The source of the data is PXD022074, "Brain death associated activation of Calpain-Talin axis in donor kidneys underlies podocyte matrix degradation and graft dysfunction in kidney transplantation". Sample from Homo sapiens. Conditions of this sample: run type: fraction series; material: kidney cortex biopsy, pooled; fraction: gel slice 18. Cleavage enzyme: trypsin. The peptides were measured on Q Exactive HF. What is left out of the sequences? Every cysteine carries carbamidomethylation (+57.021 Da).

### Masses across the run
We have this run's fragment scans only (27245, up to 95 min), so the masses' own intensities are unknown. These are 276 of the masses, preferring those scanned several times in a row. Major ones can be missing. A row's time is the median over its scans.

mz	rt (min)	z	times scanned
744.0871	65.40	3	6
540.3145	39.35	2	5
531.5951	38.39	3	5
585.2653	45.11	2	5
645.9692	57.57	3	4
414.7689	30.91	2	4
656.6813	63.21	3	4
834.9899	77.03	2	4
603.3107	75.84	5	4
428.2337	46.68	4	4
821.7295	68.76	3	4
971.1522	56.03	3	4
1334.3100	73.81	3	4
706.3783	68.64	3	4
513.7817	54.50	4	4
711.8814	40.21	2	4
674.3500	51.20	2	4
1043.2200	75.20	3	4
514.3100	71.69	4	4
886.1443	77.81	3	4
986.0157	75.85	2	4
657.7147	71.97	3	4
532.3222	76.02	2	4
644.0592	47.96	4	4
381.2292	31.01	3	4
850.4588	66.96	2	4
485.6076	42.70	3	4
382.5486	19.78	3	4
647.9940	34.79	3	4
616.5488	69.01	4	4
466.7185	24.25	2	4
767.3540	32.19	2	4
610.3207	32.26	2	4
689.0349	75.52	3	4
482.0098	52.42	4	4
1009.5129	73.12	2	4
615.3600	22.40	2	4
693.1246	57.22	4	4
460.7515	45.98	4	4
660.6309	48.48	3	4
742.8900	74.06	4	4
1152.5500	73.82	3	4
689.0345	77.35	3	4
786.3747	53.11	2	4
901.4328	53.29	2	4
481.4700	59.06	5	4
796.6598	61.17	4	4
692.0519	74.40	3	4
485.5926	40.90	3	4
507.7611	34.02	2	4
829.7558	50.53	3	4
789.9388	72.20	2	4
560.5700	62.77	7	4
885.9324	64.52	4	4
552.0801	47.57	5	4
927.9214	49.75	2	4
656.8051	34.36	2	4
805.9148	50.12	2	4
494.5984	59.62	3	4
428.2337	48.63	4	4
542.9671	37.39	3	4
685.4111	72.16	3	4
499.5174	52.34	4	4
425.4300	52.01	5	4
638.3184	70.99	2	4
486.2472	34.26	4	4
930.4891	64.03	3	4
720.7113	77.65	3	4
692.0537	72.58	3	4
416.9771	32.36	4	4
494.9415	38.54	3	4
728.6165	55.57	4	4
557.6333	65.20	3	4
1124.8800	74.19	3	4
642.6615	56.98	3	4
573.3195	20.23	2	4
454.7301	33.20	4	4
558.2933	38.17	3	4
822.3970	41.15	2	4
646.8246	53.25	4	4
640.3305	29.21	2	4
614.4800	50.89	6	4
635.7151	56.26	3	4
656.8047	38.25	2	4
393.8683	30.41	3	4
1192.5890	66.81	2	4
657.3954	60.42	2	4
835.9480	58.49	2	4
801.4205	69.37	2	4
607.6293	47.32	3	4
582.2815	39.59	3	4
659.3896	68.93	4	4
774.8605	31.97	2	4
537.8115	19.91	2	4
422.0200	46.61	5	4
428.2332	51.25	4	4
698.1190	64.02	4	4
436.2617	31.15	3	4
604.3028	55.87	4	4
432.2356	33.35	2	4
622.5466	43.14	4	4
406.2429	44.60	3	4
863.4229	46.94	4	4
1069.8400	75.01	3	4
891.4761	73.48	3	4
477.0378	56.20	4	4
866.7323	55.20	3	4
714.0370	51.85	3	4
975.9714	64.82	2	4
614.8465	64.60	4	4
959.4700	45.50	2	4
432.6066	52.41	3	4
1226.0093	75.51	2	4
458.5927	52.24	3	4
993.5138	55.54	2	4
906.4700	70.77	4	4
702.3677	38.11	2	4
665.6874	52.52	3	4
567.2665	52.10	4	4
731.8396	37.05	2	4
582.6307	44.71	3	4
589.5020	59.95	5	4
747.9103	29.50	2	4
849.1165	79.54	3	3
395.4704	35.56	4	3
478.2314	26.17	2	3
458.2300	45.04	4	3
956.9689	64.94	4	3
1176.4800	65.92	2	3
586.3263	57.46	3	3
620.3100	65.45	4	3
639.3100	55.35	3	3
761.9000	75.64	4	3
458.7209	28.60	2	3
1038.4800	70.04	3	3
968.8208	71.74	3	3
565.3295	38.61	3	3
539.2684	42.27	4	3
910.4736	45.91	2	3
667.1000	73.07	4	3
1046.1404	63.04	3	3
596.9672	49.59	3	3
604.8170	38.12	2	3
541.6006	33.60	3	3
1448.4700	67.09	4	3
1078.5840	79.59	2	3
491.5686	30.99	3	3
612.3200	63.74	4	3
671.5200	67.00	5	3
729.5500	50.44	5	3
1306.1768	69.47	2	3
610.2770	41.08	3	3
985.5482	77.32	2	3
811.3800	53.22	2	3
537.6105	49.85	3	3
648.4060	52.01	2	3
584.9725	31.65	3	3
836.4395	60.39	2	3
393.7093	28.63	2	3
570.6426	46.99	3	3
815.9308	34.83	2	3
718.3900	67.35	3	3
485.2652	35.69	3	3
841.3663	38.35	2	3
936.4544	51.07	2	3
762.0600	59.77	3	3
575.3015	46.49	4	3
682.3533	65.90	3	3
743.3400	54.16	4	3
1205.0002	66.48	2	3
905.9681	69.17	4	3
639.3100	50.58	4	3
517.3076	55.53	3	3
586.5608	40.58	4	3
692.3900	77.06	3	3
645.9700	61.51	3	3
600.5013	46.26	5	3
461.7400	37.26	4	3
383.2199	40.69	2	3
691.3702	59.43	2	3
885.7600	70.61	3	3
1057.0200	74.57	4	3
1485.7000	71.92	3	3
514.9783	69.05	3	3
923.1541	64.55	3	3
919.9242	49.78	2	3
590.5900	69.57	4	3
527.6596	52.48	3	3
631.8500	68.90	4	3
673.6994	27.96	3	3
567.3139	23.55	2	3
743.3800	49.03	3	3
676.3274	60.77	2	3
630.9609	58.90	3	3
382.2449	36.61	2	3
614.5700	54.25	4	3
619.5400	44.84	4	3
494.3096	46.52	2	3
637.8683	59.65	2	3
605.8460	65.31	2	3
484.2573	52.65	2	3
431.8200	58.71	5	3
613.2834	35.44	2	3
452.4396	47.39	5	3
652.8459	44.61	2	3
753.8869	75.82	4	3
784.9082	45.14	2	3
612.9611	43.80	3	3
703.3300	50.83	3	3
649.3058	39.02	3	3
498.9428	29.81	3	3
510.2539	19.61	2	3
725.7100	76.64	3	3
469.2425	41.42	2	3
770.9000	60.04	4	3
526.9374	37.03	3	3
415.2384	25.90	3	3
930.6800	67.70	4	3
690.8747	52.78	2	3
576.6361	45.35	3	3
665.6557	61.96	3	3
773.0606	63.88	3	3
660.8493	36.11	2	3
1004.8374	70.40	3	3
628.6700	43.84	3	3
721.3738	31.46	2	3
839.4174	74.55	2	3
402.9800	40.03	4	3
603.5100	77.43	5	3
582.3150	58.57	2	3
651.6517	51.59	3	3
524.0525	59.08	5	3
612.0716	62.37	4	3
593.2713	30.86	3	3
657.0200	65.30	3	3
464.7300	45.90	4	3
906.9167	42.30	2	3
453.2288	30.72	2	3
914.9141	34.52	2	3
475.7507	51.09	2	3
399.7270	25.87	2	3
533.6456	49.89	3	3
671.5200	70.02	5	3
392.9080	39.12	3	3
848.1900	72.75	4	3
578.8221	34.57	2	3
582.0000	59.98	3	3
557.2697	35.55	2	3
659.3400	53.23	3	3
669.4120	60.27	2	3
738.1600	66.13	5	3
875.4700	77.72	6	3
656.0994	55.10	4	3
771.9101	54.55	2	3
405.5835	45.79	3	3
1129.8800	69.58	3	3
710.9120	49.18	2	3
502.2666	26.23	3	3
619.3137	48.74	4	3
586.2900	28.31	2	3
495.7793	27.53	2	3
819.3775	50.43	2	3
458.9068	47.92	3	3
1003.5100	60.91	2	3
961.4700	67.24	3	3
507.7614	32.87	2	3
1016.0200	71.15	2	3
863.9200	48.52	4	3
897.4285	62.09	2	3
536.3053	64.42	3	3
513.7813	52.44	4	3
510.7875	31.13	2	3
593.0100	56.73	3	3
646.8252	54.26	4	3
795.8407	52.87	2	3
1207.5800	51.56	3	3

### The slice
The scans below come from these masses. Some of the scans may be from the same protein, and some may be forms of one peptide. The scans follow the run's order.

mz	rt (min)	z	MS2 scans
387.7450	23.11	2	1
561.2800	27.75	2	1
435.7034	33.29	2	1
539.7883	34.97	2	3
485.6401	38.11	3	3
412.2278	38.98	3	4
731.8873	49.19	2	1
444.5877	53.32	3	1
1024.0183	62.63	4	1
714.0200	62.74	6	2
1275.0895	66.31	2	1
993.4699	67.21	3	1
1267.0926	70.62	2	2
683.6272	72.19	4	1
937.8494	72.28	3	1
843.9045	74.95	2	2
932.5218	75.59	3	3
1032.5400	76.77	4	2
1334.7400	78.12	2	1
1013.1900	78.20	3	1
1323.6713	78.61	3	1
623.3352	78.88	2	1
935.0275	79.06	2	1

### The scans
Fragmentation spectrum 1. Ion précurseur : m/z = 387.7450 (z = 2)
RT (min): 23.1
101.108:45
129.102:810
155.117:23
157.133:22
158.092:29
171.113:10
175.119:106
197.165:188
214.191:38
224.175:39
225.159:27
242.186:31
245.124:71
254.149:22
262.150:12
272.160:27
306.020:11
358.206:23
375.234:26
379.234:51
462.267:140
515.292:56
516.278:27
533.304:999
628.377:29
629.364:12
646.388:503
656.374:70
Ions assigned:
- 175.119: y1 +R
- 262.150: y2 +S
- 375.234: y3 +L
- 462.267: y4 +S
- 533.304: y5 +A
- 646.388: y6 +I
- 242.186: b2 +KI
- 158.092: y1-NH3
- 245.124: y2-NH3
- 358.206: y3-NH3
- 515.292: y5-H2O
- 516.278: y5-NH3
- 628.377: y6-H2O
- 629.364: y6-NH3
- 224.175: b2-H2O
- 225.159: b2-NH3
- 101.108: a1
- 214.191: a2
- 379.234: p-NH3++
- 254.149: int IAS-H2O
- 272.160: int IAS
Top candidate: KIASLSR
Probability correct: 0.99
From: Enoyl-CoA hydratase domain-containing protein 3, mitochondrial (ECHDC3, Q96DC8)

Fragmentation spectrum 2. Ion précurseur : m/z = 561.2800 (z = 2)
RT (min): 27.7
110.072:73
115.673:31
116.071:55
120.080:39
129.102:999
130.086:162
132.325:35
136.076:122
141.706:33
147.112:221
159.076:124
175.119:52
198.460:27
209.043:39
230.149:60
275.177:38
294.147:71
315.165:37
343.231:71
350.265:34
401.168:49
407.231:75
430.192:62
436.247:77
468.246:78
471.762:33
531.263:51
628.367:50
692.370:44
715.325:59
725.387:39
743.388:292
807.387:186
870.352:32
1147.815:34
Ions assigned:
- 147.112: y1 +K
- 294.147: y2 +M[+15.9949]
- 407.231: y3 +L
- 692.370: y6 +AVD
- 807.387: y7 +D
- 468.246: y8++ +K
- 315.165: b3 +DAK
- 430.192: b4 +D
- 715.325: b7 +AVD
- 129.102: y1-H2O
- 130.086: y1-NH3
- 230.149: y2-CH4SO
- 343.231: y3-CH4SO
- 628.367: y6-CH4SO
- 743.388: y7-CH4SO
- 436.247: y8-CH4SO++
- 159.076: a2
- 401.168: int DAVD
Top candidate: DAKDAVDLM[+15.9949]K
Probability correct: 0.99
From: Serine hydrolase BPHL (BPHL, Q86WA6)

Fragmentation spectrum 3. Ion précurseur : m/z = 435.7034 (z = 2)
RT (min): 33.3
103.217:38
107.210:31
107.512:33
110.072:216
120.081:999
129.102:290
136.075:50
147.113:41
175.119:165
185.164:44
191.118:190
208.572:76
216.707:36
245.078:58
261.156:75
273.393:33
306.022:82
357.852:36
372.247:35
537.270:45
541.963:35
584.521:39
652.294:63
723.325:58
Ions assigned:
- 147.113: y1 +K
- 261.156: y2 +N
- 537.270: y4 +EF
- 652.294: y5 +D
- 723.325: y6 +A
- 129.102: y1-H2O
- 191.118: a2
- 245.078: int DE
- 120.081: immonium F
Top candidate: FADEFNK
Probability correct: 0.99
From: Serine hydrolase BPHL (BPHL, Q86WA6)

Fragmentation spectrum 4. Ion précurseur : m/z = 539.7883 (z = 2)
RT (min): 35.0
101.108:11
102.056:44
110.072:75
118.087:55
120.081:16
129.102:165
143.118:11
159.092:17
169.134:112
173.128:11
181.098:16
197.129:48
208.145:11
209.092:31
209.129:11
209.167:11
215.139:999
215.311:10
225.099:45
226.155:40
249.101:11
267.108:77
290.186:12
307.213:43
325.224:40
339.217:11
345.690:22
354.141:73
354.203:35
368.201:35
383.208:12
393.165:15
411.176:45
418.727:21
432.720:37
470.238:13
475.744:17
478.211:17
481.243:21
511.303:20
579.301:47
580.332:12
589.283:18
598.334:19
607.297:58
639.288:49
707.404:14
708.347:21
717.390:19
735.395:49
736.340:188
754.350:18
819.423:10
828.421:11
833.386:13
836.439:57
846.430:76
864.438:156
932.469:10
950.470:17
Ions assigned:
- 118.087: y1 +V
- 215.139: y2 +P
- 481.243: y4 +HE
- 754.350: y6 +WS
- 950.470: y8 +PV
- 475.744: y8++
- 226.155: b2 +KP
- 325.224: b3 +V
- 511.303: b4 +W
- 598.334: b5 +S
- 735.395: b6 +H
- 368.201: b6++
- 864.438: b7 +E
- 432.720: b7++
- 197.129: y2-H2O
- 736.340: y6-H2O
- 932.469: y8-H2O
- 208.145: b2-H2O
- 209.129: b2-NH3
- 307.213: b3-H2O
- 717.390: b6-H2O
- 846.430: b7-H2O
- 101.108: a1
- 707.404: a6
- 836.439: a7
- 225.099: int SH
- 267.108: int HE
- 354.141: int SHE
- 383.208: int PVW
- 393.165: int WSH-H2O
- 411.176: int WSH
- 470.238: int PVWS
- 607.297: int PVWSH
- 102.056: immonium E
- 110.072: immonium H
- 159.092: immonium W
Top candidate: KPVWSHEPV
Probability correct: 0.99
From: Enoyl-CoA hydratase domain-containing protein 3, mitochondrial (ECHDC3, Q96DC8)

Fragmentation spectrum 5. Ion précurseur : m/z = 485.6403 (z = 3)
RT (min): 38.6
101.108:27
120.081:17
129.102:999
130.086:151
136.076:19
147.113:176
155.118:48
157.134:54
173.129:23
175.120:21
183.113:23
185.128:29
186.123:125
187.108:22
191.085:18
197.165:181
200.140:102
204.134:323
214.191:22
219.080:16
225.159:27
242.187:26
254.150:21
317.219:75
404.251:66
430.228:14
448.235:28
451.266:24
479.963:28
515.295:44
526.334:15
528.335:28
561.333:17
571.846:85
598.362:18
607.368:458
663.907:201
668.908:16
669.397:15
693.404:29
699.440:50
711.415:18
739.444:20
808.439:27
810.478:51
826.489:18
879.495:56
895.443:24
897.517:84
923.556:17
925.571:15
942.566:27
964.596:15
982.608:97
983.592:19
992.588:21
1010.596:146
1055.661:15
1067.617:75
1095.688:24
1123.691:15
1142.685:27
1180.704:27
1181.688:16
Relative to scan 1, this peptide measures about 680.42 Da heavier. The peaks in common include scan 1's b2. Shifted by that mass: scan 1's y2 to 942.566 (y9 here), y3 to 1055.661 (y10 here), y4 to 1142.685 (y11 here).
Ions assigned:
- 147.113: y1 +K
- 204.134: y2 +G
- 317.219: y3 +L
- 404.251: y4 +S
- 699.440: y7 +PVV
- 942.566: y9 +SR
- 1055.661: y10 +L
- 528.335: y10++
- 1142.685: y11 +S
- 571.846: y11++
- 607.368: y12++ +A
- 663.907: y13++ +I
- 242.187: b2 +KI
- 526.334: b10++
- 129.102: y1-H2O
- 130.086: y1-NH3
- 186.123: y2-H2O
- 187.108: y2-NH3
- 598.362: y12-H2O++
- 225.159: b2-NH3
- 739.444: b7-NH3
- 561.333: b11-NH3++
- 101.108: a1
- 214.191: a2
- 479.963: p-NH3+++
- 157.134: int IA-CO
- 185.128: int IA
Top candidate: KIASLSRPVVSLGK
Probability correct: 0.99
From: Enoyl-CoA hydratase domain-containing protein 3, mitochondrial (ECHDC3, Q96DC8)

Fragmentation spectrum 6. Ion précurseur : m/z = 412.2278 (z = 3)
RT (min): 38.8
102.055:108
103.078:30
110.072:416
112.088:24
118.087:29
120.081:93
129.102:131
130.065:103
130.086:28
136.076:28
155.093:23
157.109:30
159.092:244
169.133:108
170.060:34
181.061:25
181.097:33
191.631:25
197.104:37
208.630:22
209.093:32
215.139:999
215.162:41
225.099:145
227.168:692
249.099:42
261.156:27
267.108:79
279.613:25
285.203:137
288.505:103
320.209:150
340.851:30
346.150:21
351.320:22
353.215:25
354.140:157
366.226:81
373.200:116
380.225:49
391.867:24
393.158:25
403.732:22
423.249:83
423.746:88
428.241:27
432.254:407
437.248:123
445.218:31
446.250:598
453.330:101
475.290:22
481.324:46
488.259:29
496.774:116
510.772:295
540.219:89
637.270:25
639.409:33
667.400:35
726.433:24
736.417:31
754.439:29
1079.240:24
Compared with scan 4, this peptide measures about 156.10 Da heavier. The peaks in common include scan 4's y1 and y2. Shifted by that mass, divided by the ion's charge: scan 4's b3 to 481.324 (b4 here), b4 to 667.400 (b5 here), b5 to 754.439 (b6 here), b6++ to 446.250 (b7++ here), b7++ to 510.772 (b8++ here).
Ions assigned:
- 118.087: y1 +V
- 215.139: y2 +P
- 285.203: b2 +RK
- 191.631: b3++ +P
- 481.324: b4 +V
- 667.400: b5 +W
- 754.439: b6 +S
- 446.250: b7++ +H
- 510.772: b8++ +E
- 736.417: b6-H2O
- 437.248: b7-H2O++
- 453.330: a4
- 639.409: a5
- 197.104: int SH-CO
- 225.099: int SH
- 249.099: int HE-H2O
- 267.108: int HE
- 354.140: int SHE
- 540.219: int WSHE
- 102.055: immonium E
- 110.072: immonium H
- 112.088: immonium R-NH3
- 159.092: immonium W
Top candidate: RKPVWSHEPV
Probability correct: 0.99
From: Enoyl-CoA hydratase domain-containing protein 3, mitochondrial (ECHDC3, Q96DC8)

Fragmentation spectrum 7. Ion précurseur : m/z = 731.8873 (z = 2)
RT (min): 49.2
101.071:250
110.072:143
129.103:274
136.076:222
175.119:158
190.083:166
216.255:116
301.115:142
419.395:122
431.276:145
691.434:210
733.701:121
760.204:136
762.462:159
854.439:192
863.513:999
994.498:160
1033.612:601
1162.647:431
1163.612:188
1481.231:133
Ions assigned:
- 175.119: y1 +R
- 431.276: y3 +QK
- 691.434: y5 +FL
- 762.462: y6 +A
- 863.513: y7 +T
- 1033.612: y9 +GI
- 1162.647: y10 +E
- 301.115: b3 +DGQ
- 101.071: immonium Q
Top candidate: DGQEGITAFLQKR
Probability correct: 0.99
From: Enoyl-CoA hydratase domain-containing protein 3, mitochondrial (ECHDC3, Q96DC8)

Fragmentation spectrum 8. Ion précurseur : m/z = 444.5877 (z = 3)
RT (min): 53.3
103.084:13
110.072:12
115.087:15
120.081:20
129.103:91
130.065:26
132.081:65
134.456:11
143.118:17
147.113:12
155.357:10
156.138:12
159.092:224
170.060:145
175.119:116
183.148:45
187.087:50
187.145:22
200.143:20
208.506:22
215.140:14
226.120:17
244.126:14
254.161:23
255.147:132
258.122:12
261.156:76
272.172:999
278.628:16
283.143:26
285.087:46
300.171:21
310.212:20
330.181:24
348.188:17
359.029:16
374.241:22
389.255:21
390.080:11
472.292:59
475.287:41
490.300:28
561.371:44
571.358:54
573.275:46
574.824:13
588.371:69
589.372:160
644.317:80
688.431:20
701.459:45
Ions assigned:
- 175.119: y1 +R
- 272.172: y2 +P
- 573.275: y4 +WD
- 644.317: y5 +A
- 389.255: b3 +KLF
- 490.300: b4 +T
- 589.372: b5 +V
- 688.431: b6 +V
- 254.161: y2-H2O
- 255.147: y2-NH3
- 278.628: y4-NH3++
- 472.292: b4-H2O
- 571.358: b5-H2O
- 561.371: a5
- 258.122: int AW
- 120.081: immonium F
- 159.092: immonium W
Top candidate: KLFTVVAWDPR
Probability correct: 0.99
From: Serine hydrolase BPHL (BPHL, Q86WA6)

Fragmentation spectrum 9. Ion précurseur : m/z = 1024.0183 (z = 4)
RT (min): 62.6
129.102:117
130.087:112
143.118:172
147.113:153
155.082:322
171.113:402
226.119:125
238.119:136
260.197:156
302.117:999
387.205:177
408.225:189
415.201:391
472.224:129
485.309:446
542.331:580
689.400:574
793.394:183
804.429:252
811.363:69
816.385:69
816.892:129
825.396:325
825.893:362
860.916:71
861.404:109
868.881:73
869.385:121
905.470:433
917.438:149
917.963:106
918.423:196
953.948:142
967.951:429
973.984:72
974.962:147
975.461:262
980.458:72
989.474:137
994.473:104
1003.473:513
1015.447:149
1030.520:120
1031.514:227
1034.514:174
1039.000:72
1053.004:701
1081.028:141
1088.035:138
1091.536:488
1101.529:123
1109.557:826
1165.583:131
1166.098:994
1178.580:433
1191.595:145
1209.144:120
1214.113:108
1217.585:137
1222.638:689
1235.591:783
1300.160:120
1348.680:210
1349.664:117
Ions assigned:
- 147.113: y1 +K
- 260.197: y2 +L
- 485.309: y4 +PQ
- 542.331: y5 +G
- 689.400: y6 +F
- 804.429: y7 +D
- 905.470: y8 +T
- 1034.514: y9 +E
- 1091.536: y10 +G
- 1178.580: y11 +S
- 1235.591: y12 +G
- 1348.680: y13 +L
- 825.396: y16++ +PGM[+15.9949]
- 171.113: b2 +VA
- 967.951: b18++
- 1003.473: b19++ +A
- 1053.004: b20++ +V
- 1109.557: b21++ +L
- 1166.098: b22++ +L
- 1222.638: b23++ +L
- 129.102: y1-H2O
- 130.087: y1-NH3
- 1217.585: y12-H2O
- 793.394: y16-CH4SO++
- 816.385: y16-H2O++
- 816.892: y16-NH3++
- 994.473: b19-H2O++
- 1214.113: b23-NH3++
- 143.118: a2
- 155.082: int PG
- 226.119: int PQ
- 302.117: int PGM[+15.9949]
- 415.201: int LPGM[+15.9949]
- 472.224: int PGM[+15.9949]LG
- 825.893: y16++ isotope
Top candidate: VAVN[+0.9840]GVQLHYQQTGEGDHAVLLLPGM[+15.9949]LGSGETDFGPQLK
Probability correct: 0.70
Other candidates: VAVN[+0.9840]GVQLHYQQTGEGDHAVLLLP[+15.9949]GMLGSGETDFGPQLK (0.05)
From: Serine hydrolase BPHL (BPHL, Q86WA6), if the peptide is right

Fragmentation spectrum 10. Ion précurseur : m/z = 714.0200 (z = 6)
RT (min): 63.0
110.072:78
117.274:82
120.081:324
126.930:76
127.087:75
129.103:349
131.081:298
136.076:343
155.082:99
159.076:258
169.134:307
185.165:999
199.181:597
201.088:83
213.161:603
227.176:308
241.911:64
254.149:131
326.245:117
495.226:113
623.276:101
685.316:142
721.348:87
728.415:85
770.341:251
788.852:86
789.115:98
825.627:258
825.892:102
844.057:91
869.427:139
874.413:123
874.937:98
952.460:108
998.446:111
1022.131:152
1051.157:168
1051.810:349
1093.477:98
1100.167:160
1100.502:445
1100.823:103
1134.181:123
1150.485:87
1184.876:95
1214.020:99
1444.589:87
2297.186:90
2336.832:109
Ions assigned:
- 495.226: y4
- 623.276: y5 +Q
- 770.341: y6 +F
- 869.427: y7 +V
- 998.446: y8 +E
- 685.316: y11++ +YHA
- 1022.131: y26+++
- 1051.157: y27+++ +S
- 1100.167: y28+++ +F
- 213.161: b2 +VI
- 326.245: b3 +I
- 129.103: y1-H2O
- 185.165: a2
- 127.087: int GP-CO
- 131.081: int SA-CO
- 155.082: int GP
- 159.076: int SA
- 199.181: int II-CO
- 201.088: int AE
- 227.176: int II
- 254.149: int GPV
- 110.072: immonium H
- 120.081: immonium F
- 136.076: immonium Y
- 1100.502: y28+++ isotope
Top candidate: VIIISAEGPVFSSGHDLKELTEEQGRDYHAEVFQTCSK picked at isotope +2
Probability correct: 0.55
Other candidates: VIIISAEGPVFSSGHDLKELTEEQ[+0.9840]GRDYHAEVFQTCSK picked at isotope +1 (0.35)
From: Enoyl-CoA hydratase domain-containing protein 3, mitochondrial (ECHDC3, Q96DC8)

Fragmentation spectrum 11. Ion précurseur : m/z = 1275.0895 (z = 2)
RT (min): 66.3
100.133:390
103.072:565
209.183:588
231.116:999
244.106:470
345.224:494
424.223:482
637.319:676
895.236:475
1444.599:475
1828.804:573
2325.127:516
Ions assigned:
- 345.224: y3 +GIR
- 637.319: y5 +YE
- 1444.599: y12
- 231.116: b2 +MV
Top candidate: MVIWGANAYVTDEDSM[+15.9949]IYEGIR
Probability correct: 0.60
From: Serine hydrolase BPHL (BPHL, Q86WA6), if the peptide is right

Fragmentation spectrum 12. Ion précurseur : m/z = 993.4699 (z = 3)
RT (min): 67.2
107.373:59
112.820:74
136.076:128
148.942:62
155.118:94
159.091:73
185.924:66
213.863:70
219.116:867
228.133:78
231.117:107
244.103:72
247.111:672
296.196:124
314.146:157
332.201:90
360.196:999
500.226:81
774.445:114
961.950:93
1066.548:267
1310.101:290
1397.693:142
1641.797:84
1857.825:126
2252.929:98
Ions assigned:
- 774.445: y7
- 1066.548: y9 +YE
- 1397.693: y12 +SMI
- 1641.797: y14 +ED
- 1857.825: y16 +TD
- 1310.101: y23++
- 247.111: b2 +M[+15.9949]V
- 360.196: b3 +I
- 296.196: b3-CH4SO
- 219.116: a2
- 332.201: a3
- 314.146: int GANA
- 136.076: immonium Y
- 159.091: immonium W
Top candidate: M[+15.9949]VIWGANAYVTDEDSMIYEGIRDVSK
Probability correct: 0.90
From: Serine hydrolase BPHL (BPHL, Q86WA6)

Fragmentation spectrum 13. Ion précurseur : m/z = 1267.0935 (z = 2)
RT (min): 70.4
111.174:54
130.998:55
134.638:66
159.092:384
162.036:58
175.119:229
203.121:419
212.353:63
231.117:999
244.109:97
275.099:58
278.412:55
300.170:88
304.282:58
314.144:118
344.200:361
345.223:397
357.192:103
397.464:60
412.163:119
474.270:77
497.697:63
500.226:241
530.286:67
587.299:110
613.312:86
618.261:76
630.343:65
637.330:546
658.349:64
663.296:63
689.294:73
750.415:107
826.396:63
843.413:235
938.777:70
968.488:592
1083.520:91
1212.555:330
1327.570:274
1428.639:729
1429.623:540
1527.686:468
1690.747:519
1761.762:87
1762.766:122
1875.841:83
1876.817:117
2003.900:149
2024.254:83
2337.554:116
Ions assigned:
- 175.119: y1 +R
- 345.223: y3 +GI
- 474.270: y4 +E
- 637.330: y5 +Y
- 750.415: y6 +I
- 968.488: y8 +SM
- 1083.520: y9 +D
- 1212.555: y10 +E
- 1327.570: y11 +D
- 1428.639: y12 +T
- 1527.686: y13 +V
- 1690.747: y14 +Y
- 1875.841: y16 +NA
- 2003.900: y18 +GA
- 231.117: b2 +MV
- 344.200: b3 +I
- 530.286: b4 +W
- 587.299: b5 +G
- 658.349: b6 +A
- 843.413: b8 +NA
- 826.396: b8-NH3
- 203.121: a2
- 630.343: a6
- 244.109: int WG
- 300.170: int IW
- 314.144: int GANA
- 357.192: int IWG
- 159.092: immonium W
Top candidate: MVIWGANAYVTDEDSMIYEGIR
Probability correct: 0.99
From: Serine hydrolase BPHL (BPHL, Q86WA6)

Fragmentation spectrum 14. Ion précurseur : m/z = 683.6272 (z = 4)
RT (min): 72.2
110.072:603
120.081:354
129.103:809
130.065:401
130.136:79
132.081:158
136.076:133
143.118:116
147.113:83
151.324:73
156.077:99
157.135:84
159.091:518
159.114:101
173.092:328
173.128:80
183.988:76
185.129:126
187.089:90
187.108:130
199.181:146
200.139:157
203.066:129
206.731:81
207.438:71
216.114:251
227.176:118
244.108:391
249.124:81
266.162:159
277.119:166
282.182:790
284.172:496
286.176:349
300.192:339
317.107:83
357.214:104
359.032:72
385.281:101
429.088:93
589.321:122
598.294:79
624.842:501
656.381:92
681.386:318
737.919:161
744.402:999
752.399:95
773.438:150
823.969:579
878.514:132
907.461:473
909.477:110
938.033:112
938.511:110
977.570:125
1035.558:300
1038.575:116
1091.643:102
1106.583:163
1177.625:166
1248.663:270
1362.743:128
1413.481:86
Ions assigned:
- 147.113: y1 +K
- 284.172: y2 +H
- 744.402: y6
- 907.461: y7 +Y
- 1035.558: y8 +K
- 1106.583: y9 +A
- 1177.625: y10 +A
- 589.321: y10++
- 1248.663: y11 +A
- 624.842: y11++
- 681.386: y12++ +I
- 737.919: y13++ +L
- 773.438: y14++ +A
- 823.969: y15++ +T
- 1038.575: y20++
- 187.108: b2 +VS
- 300.192: b3 +L
- 656.381: b6 +LGW
- 129.103: y1-H2O
- 266.162: y2-H2O
- 282.182: b3-H2O
- 159.114: a2
- 157.135: int AL-CO
- 173.092: int TA
- 185.129: int AL
- 199.181: int LL-CO
- 200.139: int AK
- 203.066: int SD
- 216.114: int GW-CO
- 227.176: int LL
- 244.108: int GW
- 286.176: int ITA
- 317.107: int SDGG
- 598.294: int PSYIH
- 110.072: immonium H
- 136.076: immonium Y
- 159.091: immonium W
Top candidate: VSLLGWSDGGITALIAAAKYPSYIHK
Probability correct: 0.99
From: Serine hydrolase BPHL (BPHL, Q86WA6)

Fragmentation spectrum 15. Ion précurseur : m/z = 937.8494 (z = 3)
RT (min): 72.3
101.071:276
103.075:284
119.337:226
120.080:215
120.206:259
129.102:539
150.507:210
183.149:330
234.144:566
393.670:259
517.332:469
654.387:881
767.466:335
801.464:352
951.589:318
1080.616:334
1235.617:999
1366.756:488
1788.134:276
Ions assigned:
- 234.144: y2 +SK
- 517.332: y5 +GLL
- 654.387: y6 +H
- 767.466: y7 +L
- 951.589: y9 +AL
- 1080.616: y10 +E
- 1366.756: y13 +SAQ
- 801.464: b7
- 1235.617: b11
- 129.102: y1-H2O
- 101.071: immonium Q
- 120.080: immonium F
Top candidate: KVALEM[+15.9949]LFTGEPISAQEALLHGLLSK
Probability correct: 0.90
From: Enoyl-CoA hydratase domain-containing protein 3, mitochondrial (ECHDC3, Q96DC8)

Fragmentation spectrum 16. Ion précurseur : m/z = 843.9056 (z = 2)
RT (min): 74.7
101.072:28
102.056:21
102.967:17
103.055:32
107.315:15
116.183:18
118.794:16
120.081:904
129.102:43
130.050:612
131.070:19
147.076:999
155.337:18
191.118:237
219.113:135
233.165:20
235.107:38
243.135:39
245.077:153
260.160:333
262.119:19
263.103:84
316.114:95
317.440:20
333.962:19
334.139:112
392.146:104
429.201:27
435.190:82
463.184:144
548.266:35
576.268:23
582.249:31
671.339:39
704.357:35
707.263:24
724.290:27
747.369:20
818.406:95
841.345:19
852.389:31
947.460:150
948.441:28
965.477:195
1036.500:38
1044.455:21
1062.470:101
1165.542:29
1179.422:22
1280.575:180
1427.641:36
Ions assigned:
- 147.076: y1 +Q
- 260.160: y2 +L
- 219.113: b2 +FA
- 334.139: b3 +D
- 463.184: b4 +E
- 724.290: b6 +FN
- 852.389: b7 +K
- 965.477: b8 +L
- 1036.500: b9 +A
- 1165.542: b10 +E
- 1280.575: b11 +D
- 1427.641: b12 +F
- 130.050: y1-NH3
- 243.135: y2-NH3
- 818.406: y7-NH3
- 707.263: b6-NH3
- 947.460: b8-H2O
- 948.441: b8-NH3
- 191.118: a2
- 435.190: a4
- 235.107: int DF-CO
- 245.077: int DE
- 262.119: int FN
- 263.103: int DF
- 316.114: int ADE
- 392.146: int DEF
- 429.201: int LAED
- 101.072: immonium Q
- 102.056: immonium E
- 120.081: immonium F
Top candidate: FADEFNKLAEDFLQ
Probability correct: 0.99
From: Serine hydrolase BPHL (BPHL, Q86WA6)

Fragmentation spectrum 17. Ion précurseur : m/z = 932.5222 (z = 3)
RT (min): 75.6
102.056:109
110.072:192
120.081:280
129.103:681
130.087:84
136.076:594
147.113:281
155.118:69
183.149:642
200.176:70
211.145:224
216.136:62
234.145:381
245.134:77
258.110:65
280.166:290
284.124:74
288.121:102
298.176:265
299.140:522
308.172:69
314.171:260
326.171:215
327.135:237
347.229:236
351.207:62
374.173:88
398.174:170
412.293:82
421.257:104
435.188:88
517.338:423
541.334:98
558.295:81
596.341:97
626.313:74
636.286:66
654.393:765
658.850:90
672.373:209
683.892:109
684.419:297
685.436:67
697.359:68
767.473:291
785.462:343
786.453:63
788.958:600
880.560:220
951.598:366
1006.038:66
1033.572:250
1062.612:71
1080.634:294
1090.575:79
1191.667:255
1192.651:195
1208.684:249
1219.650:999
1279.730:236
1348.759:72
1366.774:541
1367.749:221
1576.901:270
Relative to scan 15, this peptide measures about 15.98 Da lighter. Shared peaks include scan 15's y2, y5, y6, y7, y9, y10 and y13. Shifted by that mass: scan 15's b11 to 1219.650.
Ions assigned:
- 147.113: y1 +K
- 234.145: y2 +S
- 347.229: y3 +L
- 517.338: y5 +GL
- 654.393: y6 +H
- 767.473: y7 +L
- 880.560: y8 +L
- 951.598: y9 +A
- 1080.634: y10 +E
- 1208.684: y11 +Q
- 1279.730: y12 +A
- 1366.774: y13 +S
- 683.892: y13++
- 1576.901: y15 +PI
- 788.958: y15++
- 1006.038: y19++
- 1192.651: y22++ +EML
- 412.293: b4
- 541.334: b5 +E
- 672.373: b6 +M
- 785.462: b7 +L
- 1033.572: b9 +FT
- 1090.575: b10 +G
- 1219.650: b11 +E
- 658.850: b12++ +P
- 129.103: y1-H2O
- 130.087: y1-NH3
- 216.136: y2-H2O
- 1062.612: y10-H2O
- 1191.667: y11-NH3
- 596.341: y11-NH3++
- 1348.759: y13-H2O
- 211.145: b2-NH3
- 200.176: a2
- 245.134: int ML
- 258.110: int QE
- 280.166: int PIS-H2O
- 284.124: int GEP
- 288.121: int TGE
- 298.176: int PIS
- 308.172: int LHG
- 314.171: int ALE
- 374.173: int LEM
- 421.257: int LLHG
- 435.188: int FTGE
- 626.313: int PISAQE
- 102.056: immonium E
- 110.072: immonium H
- 120.081: immonium F
Top candidate: KVALEMLFTGEPISAQEALLHGLLSK
Probability correct: 0.99
From: Enoyl-CoA hydratase domain-containing protein 3, mitochondrial (ECHDC3, Q96DC8)

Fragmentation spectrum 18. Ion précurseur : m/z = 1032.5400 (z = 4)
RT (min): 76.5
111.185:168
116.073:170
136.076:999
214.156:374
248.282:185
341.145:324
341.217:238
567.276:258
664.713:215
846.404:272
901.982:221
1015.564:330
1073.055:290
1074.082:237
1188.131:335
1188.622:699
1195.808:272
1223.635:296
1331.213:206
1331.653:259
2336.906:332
Ions assigned:
- 901.982: y16++
- 1015.564: y18++ +NL
- 1073.055: y19++ +D
- 1188.131: y21++ +MV
- 1223.635: y22++ +A
- 1331.213: y24++ +SQ
- 214.156: a2
- 341.145: int PQD
- 136.076: immonium Y
- 1188.622: y21++ isotope
Top candidate: QLPQDLGTAYYLTSQAMVDNLALRDGQEGITAFLQKR picked at isotope +2
Probability correct: 0.55
From: Enoyl-CoA hydratase domain-containing protein 3, mitochondrial (ECHDC3, Q96DC8), if the peptide is right

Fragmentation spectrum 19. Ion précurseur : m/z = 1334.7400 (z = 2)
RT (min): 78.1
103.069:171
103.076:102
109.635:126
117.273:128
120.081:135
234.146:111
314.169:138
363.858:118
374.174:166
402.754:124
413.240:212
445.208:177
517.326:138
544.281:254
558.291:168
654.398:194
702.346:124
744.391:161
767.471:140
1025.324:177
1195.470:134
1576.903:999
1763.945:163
Ions assigned:
- 234.146: y2 +SK
- 517.326: y5 +GLL
- 654.398: y6 +H
- 767.471: y7 +L
- 1576.903: y15
- 413.240: b4
- 544.281: b5 +M
- 314.169: int ALE
- 374.174: int LEM
- 120.081: immonium F
Top candidate: VALEMLFTGEPISAQEALLHGLLSK picked at isotope +1
Probability correct: 0.90
From: Enoyl-CoA hydratase domain-containing protein 3, mitochondrial (ECHDC3, Q96DC8)

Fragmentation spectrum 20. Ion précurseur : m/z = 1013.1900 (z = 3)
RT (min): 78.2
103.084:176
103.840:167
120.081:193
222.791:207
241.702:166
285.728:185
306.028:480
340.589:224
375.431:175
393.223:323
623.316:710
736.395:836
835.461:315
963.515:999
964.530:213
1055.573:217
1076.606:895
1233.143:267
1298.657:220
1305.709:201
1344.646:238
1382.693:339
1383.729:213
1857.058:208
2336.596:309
Ions assigned:
- 393.223: y3 +AFR
- 623.316: y5 +TE
- 736.395: y6 +L
- 835.461: y7 +V
- 963.515: y8 +Q
- 1076.606: y9 +L
- 1305.709: y11 +TQ
- 1233.143: y20++
- 1298.657: y21++ +M
- 1382.693: y23++ +PA
- 1344.646: b12
- 120.081: immonium F
Top candidate: SANPAMQLDRFIQVCTQLQVLTEAFR picked at isotope +1
Probability correct: 0.90
From: Peflin (PEF1, Q9UBV8)

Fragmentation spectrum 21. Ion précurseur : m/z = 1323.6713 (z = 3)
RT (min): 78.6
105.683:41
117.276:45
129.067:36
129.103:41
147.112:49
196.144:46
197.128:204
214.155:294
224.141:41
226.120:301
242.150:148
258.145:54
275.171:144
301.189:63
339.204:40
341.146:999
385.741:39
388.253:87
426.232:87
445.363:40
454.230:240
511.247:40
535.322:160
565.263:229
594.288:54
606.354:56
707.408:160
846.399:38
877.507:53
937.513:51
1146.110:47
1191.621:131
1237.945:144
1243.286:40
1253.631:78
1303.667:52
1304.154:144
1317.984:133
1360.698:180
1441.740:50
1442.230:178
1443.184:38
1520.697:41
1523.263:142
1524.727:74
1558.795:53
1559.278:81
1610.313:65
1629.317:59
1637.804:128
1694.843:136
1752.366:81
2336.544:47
Ions assigned:
- 147.112: y1 +K
- 275.171: y2 +Q
- 388.253: y3 +L
- 535.322: y4 +F
- 606.354: y5 +A
- 707.408: y6 +T
- 877.507: y8 +GI
- 1191.621: y11 +GQE
- 937.513: y17++
- 1303.667: y24++
- 1441.740: y26++ +YL
- 1523.263: y27++ +Y
- 1558.795: y28++ +A
- 1637.804: y30++ +GT
- 1243.286: y34+++
- 242.150: b2 +QL
- 339.204: b3 +P
- 129.103: y1-H2O
- 258.145: y2-NH3
- 1629.317: y30-NH3++
- 224.141: b2-H2O
- 565.263: b5-NH3
- 214.155: a2
- 1317.984: p-NH3+++
- 341.146: int PQD
- 454.230: int LPQD
- 511.247: int PQDLG
Top candidate: QLPQDLGTAYYLTSQAMVDNLALRDGQEGITAFLQK
Probability correct: 0.90
From: Enoyl-CoA hydratase domain-containing protein 3, mitochondrial (ECHDC3, Q96DC8)

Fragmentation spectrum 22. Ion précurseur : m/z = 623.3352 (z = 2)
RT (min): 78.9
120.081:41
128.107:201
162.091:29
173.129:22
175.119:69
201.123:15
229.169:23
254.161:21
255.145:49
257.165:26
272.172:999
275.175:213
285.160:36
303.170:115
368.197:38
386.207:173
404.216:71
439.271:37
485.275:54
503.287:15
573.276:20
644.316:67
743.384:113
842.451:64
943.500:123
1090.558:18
Against scan 8, the neutral mass is about 86.09 Da lighter. Shared peaks include that scan's y1, y2, y4 and y5. Moved by the same mass: that scan's b3 to 303.170 (b2 here), b4 to 404.216 (b3 here), b5 to 503.287 (b4 here).
Ions assigned:
- 175.119: y1 +R
- 272.172: y2 +P
- 573.276: y4 +WD
- 644.316: y5 +A
- 743.384: y6 +V
- 842.451: y7 +V
- 943.500: y8 +T
- 1090.558: y9 +F
- 303.170: b2 +[+42.0106]-LF
- 404.216: b3 +T
- 503.287: b4 +V
- 254.161: y2-H2O
- 255.145: y2-NH3
- 285.160: b2-H2O
- 386.207: b3-H2O
- 485.275: b4-H2O
- 128.107: a1
- 275.175: a2
- 173.129: int TV-CO
- 201.123: int TV
- 120.081: immonium F
Top candidate: [+42.0106]-LFTVVAWDPR
Probability correct: 0.85
From: Serine hydrolase BPHL (BPHL, Q86WA6)

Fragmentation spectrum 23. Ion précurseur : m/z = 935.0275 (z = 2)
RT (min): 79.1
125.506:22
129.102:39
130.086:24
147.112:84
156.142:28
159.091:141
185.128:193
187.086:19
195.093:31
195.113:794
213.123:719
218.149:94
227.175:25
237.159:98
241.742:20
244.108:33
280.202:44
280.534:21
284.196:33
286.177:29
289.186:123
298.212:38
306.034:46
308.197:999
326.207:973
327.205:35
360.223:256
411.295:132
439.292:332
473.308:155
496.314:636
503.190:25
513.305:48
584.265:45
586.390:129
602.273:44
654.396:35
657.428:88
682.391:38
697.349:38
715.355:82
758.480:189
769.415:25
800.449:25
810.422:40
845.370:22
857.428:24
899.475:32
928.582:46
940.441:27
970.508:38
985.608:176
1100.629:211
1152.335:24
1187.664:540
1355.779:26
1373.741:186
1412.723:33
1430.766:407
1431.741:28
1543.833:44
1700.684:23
Ions assigned:
- 147.112: y1 +K
- 218.149: y2 +A
- 289.186: y3 +A
- 360.223: y4 +A
- 473.308: y5 +I
- 586.390: y6 +L
- 657.428: y7 +A
- 758.480: y8 +T
- 928.582: y10 +GI
- 985.608: y11 +G
- 1100.629: y12 +D
- 1187.664: y13 +S
- 1373.741: y14 +W
- 1430.766: y15 +G
- 1543.833: y16 +L
- 213.123: b2 +[+26.0157]-VS
- 326.207: b3 +L
- 439.292: b4 +L
- 496.314: b5 +G
- 682.391: b6 +W
- 769.415: b7 +S
- 129.102: y1-H2O
- 130.086: y1-NH3
- 195.113: b2-H2O
- 308.197: b3-H2O
- 185.128: a2
- 298.212: a3
- 411.295: a4
- 654.396: a6
- 227.175: int LL
- 244.108: int GW
- 284.196: int LLG
- 286.177: int ITA
- 327.205: int IAAA
- 159.091: immonium W
Top candidate: [+26.0157]-VSLLGWSDGGITALIAAAK
Probability correct: 0.90
From: Serine hydrolase BPHL (BPHL, Q86WA6)

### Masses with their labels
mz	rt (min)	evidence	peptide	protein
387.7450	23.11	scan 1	KIASLSR	ECHDC3
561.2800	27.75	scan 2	DAKDAVDLM[+15.9949]K	BPHL
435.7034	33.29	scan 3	FADEFNK	BPHL
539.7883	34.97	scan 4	KPVWSHEPV	ECHDC3
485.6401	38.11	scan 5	KIASLSRPVVSLGK	ECHDC3
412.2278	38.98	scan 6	RKPVWSHEPV	ECHDC3
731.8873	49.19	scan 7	DGQEGITAFLQKR	ECHDC3
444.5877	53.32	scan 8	KLFTVVAWDPR	BPHL
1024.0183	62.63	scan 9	VAVN[+0.9840]GVQLHYQQTGEGDHAVLLLPGM[+15.9949]LGSGETDFGPQLK (uncertain)	BPHL, if the peptide is right
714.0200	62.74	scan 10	VIIISAEGPVFSSGHDLKELTEEQGRDYHAEVFQTCSK picked at isotope +2 (uncertain)	ECHDC3
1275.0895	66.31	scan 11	MVIWGANAYVTDEDSM[+15.9949]IYEGIR (uncertain)	BPHL, if the peptide is right
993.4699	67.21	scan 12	M[+15.9949]VIWGANAYVTDEDSMIYEGIRDVSK	BPHL
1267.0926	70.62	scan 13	MVIWGANAYVTDEDSMIYEGIR	BPHL
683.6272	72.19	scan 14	VSLLGWSDGGITALIAAAKYPSYIHK	BPHL
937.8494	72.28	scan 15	KVALEM[+15.9949]LFTGEPISAQEALLHGLLSK	ECHDC3
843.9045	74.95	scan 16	FADEFNKLAEDFLQ	BPHL
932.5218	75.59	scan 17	KVALEMLFTGEPISAQEALLHGLLSK	ECHDC3
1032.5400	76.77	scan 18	QLPQDLGTAYYLTSQAMVDNLALRDGQEGITAFLQKR picked at isotope +2 (uncertain)	ECHDC3, if the peptide is right
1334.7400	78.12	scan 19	VALEMLFTGEPISAQEALLHGLLSK picked at isotope +1	ECHDC3
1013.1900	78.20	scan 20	SANPAMQLDRFIQVCTQLQVLTEAFR picked at isotope +1	PEF1
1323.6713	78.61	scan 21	QLPQDLGTAYYLTSQAMVDNLALRDGQEGITAFLQK	ECHDC3
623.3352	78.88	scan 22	[+42.0106]-LFTVVAWDPR	BPHL
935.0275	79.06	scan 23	[+26.0157]-VSLLGWSDGGITALIAAAK	BPHL

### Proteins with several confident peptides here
- Scans 1, 4, 5, 6, 7, 10, 15, 17, 19 and 21: 9 peptides of Enoyl-CoA hydratase domain-containing protein 3, mitochondrial (ECHDC3, Q96DC8). These scans cover residues 93-130, 197-222, 239-252 and 258-303 of its 303 residues. Scan 18 may belong here too.
- Scans 2, 3, 8, 12, 13, 14, 16, 22 and 23: 9 peptides of Serine hydrolase BPHL (BPHL, Q86WA6). These scans cover residues 87-97, 117-126, 133-184 and 278-291 of its 291 residues. Scans 9 and 11 may belong here too.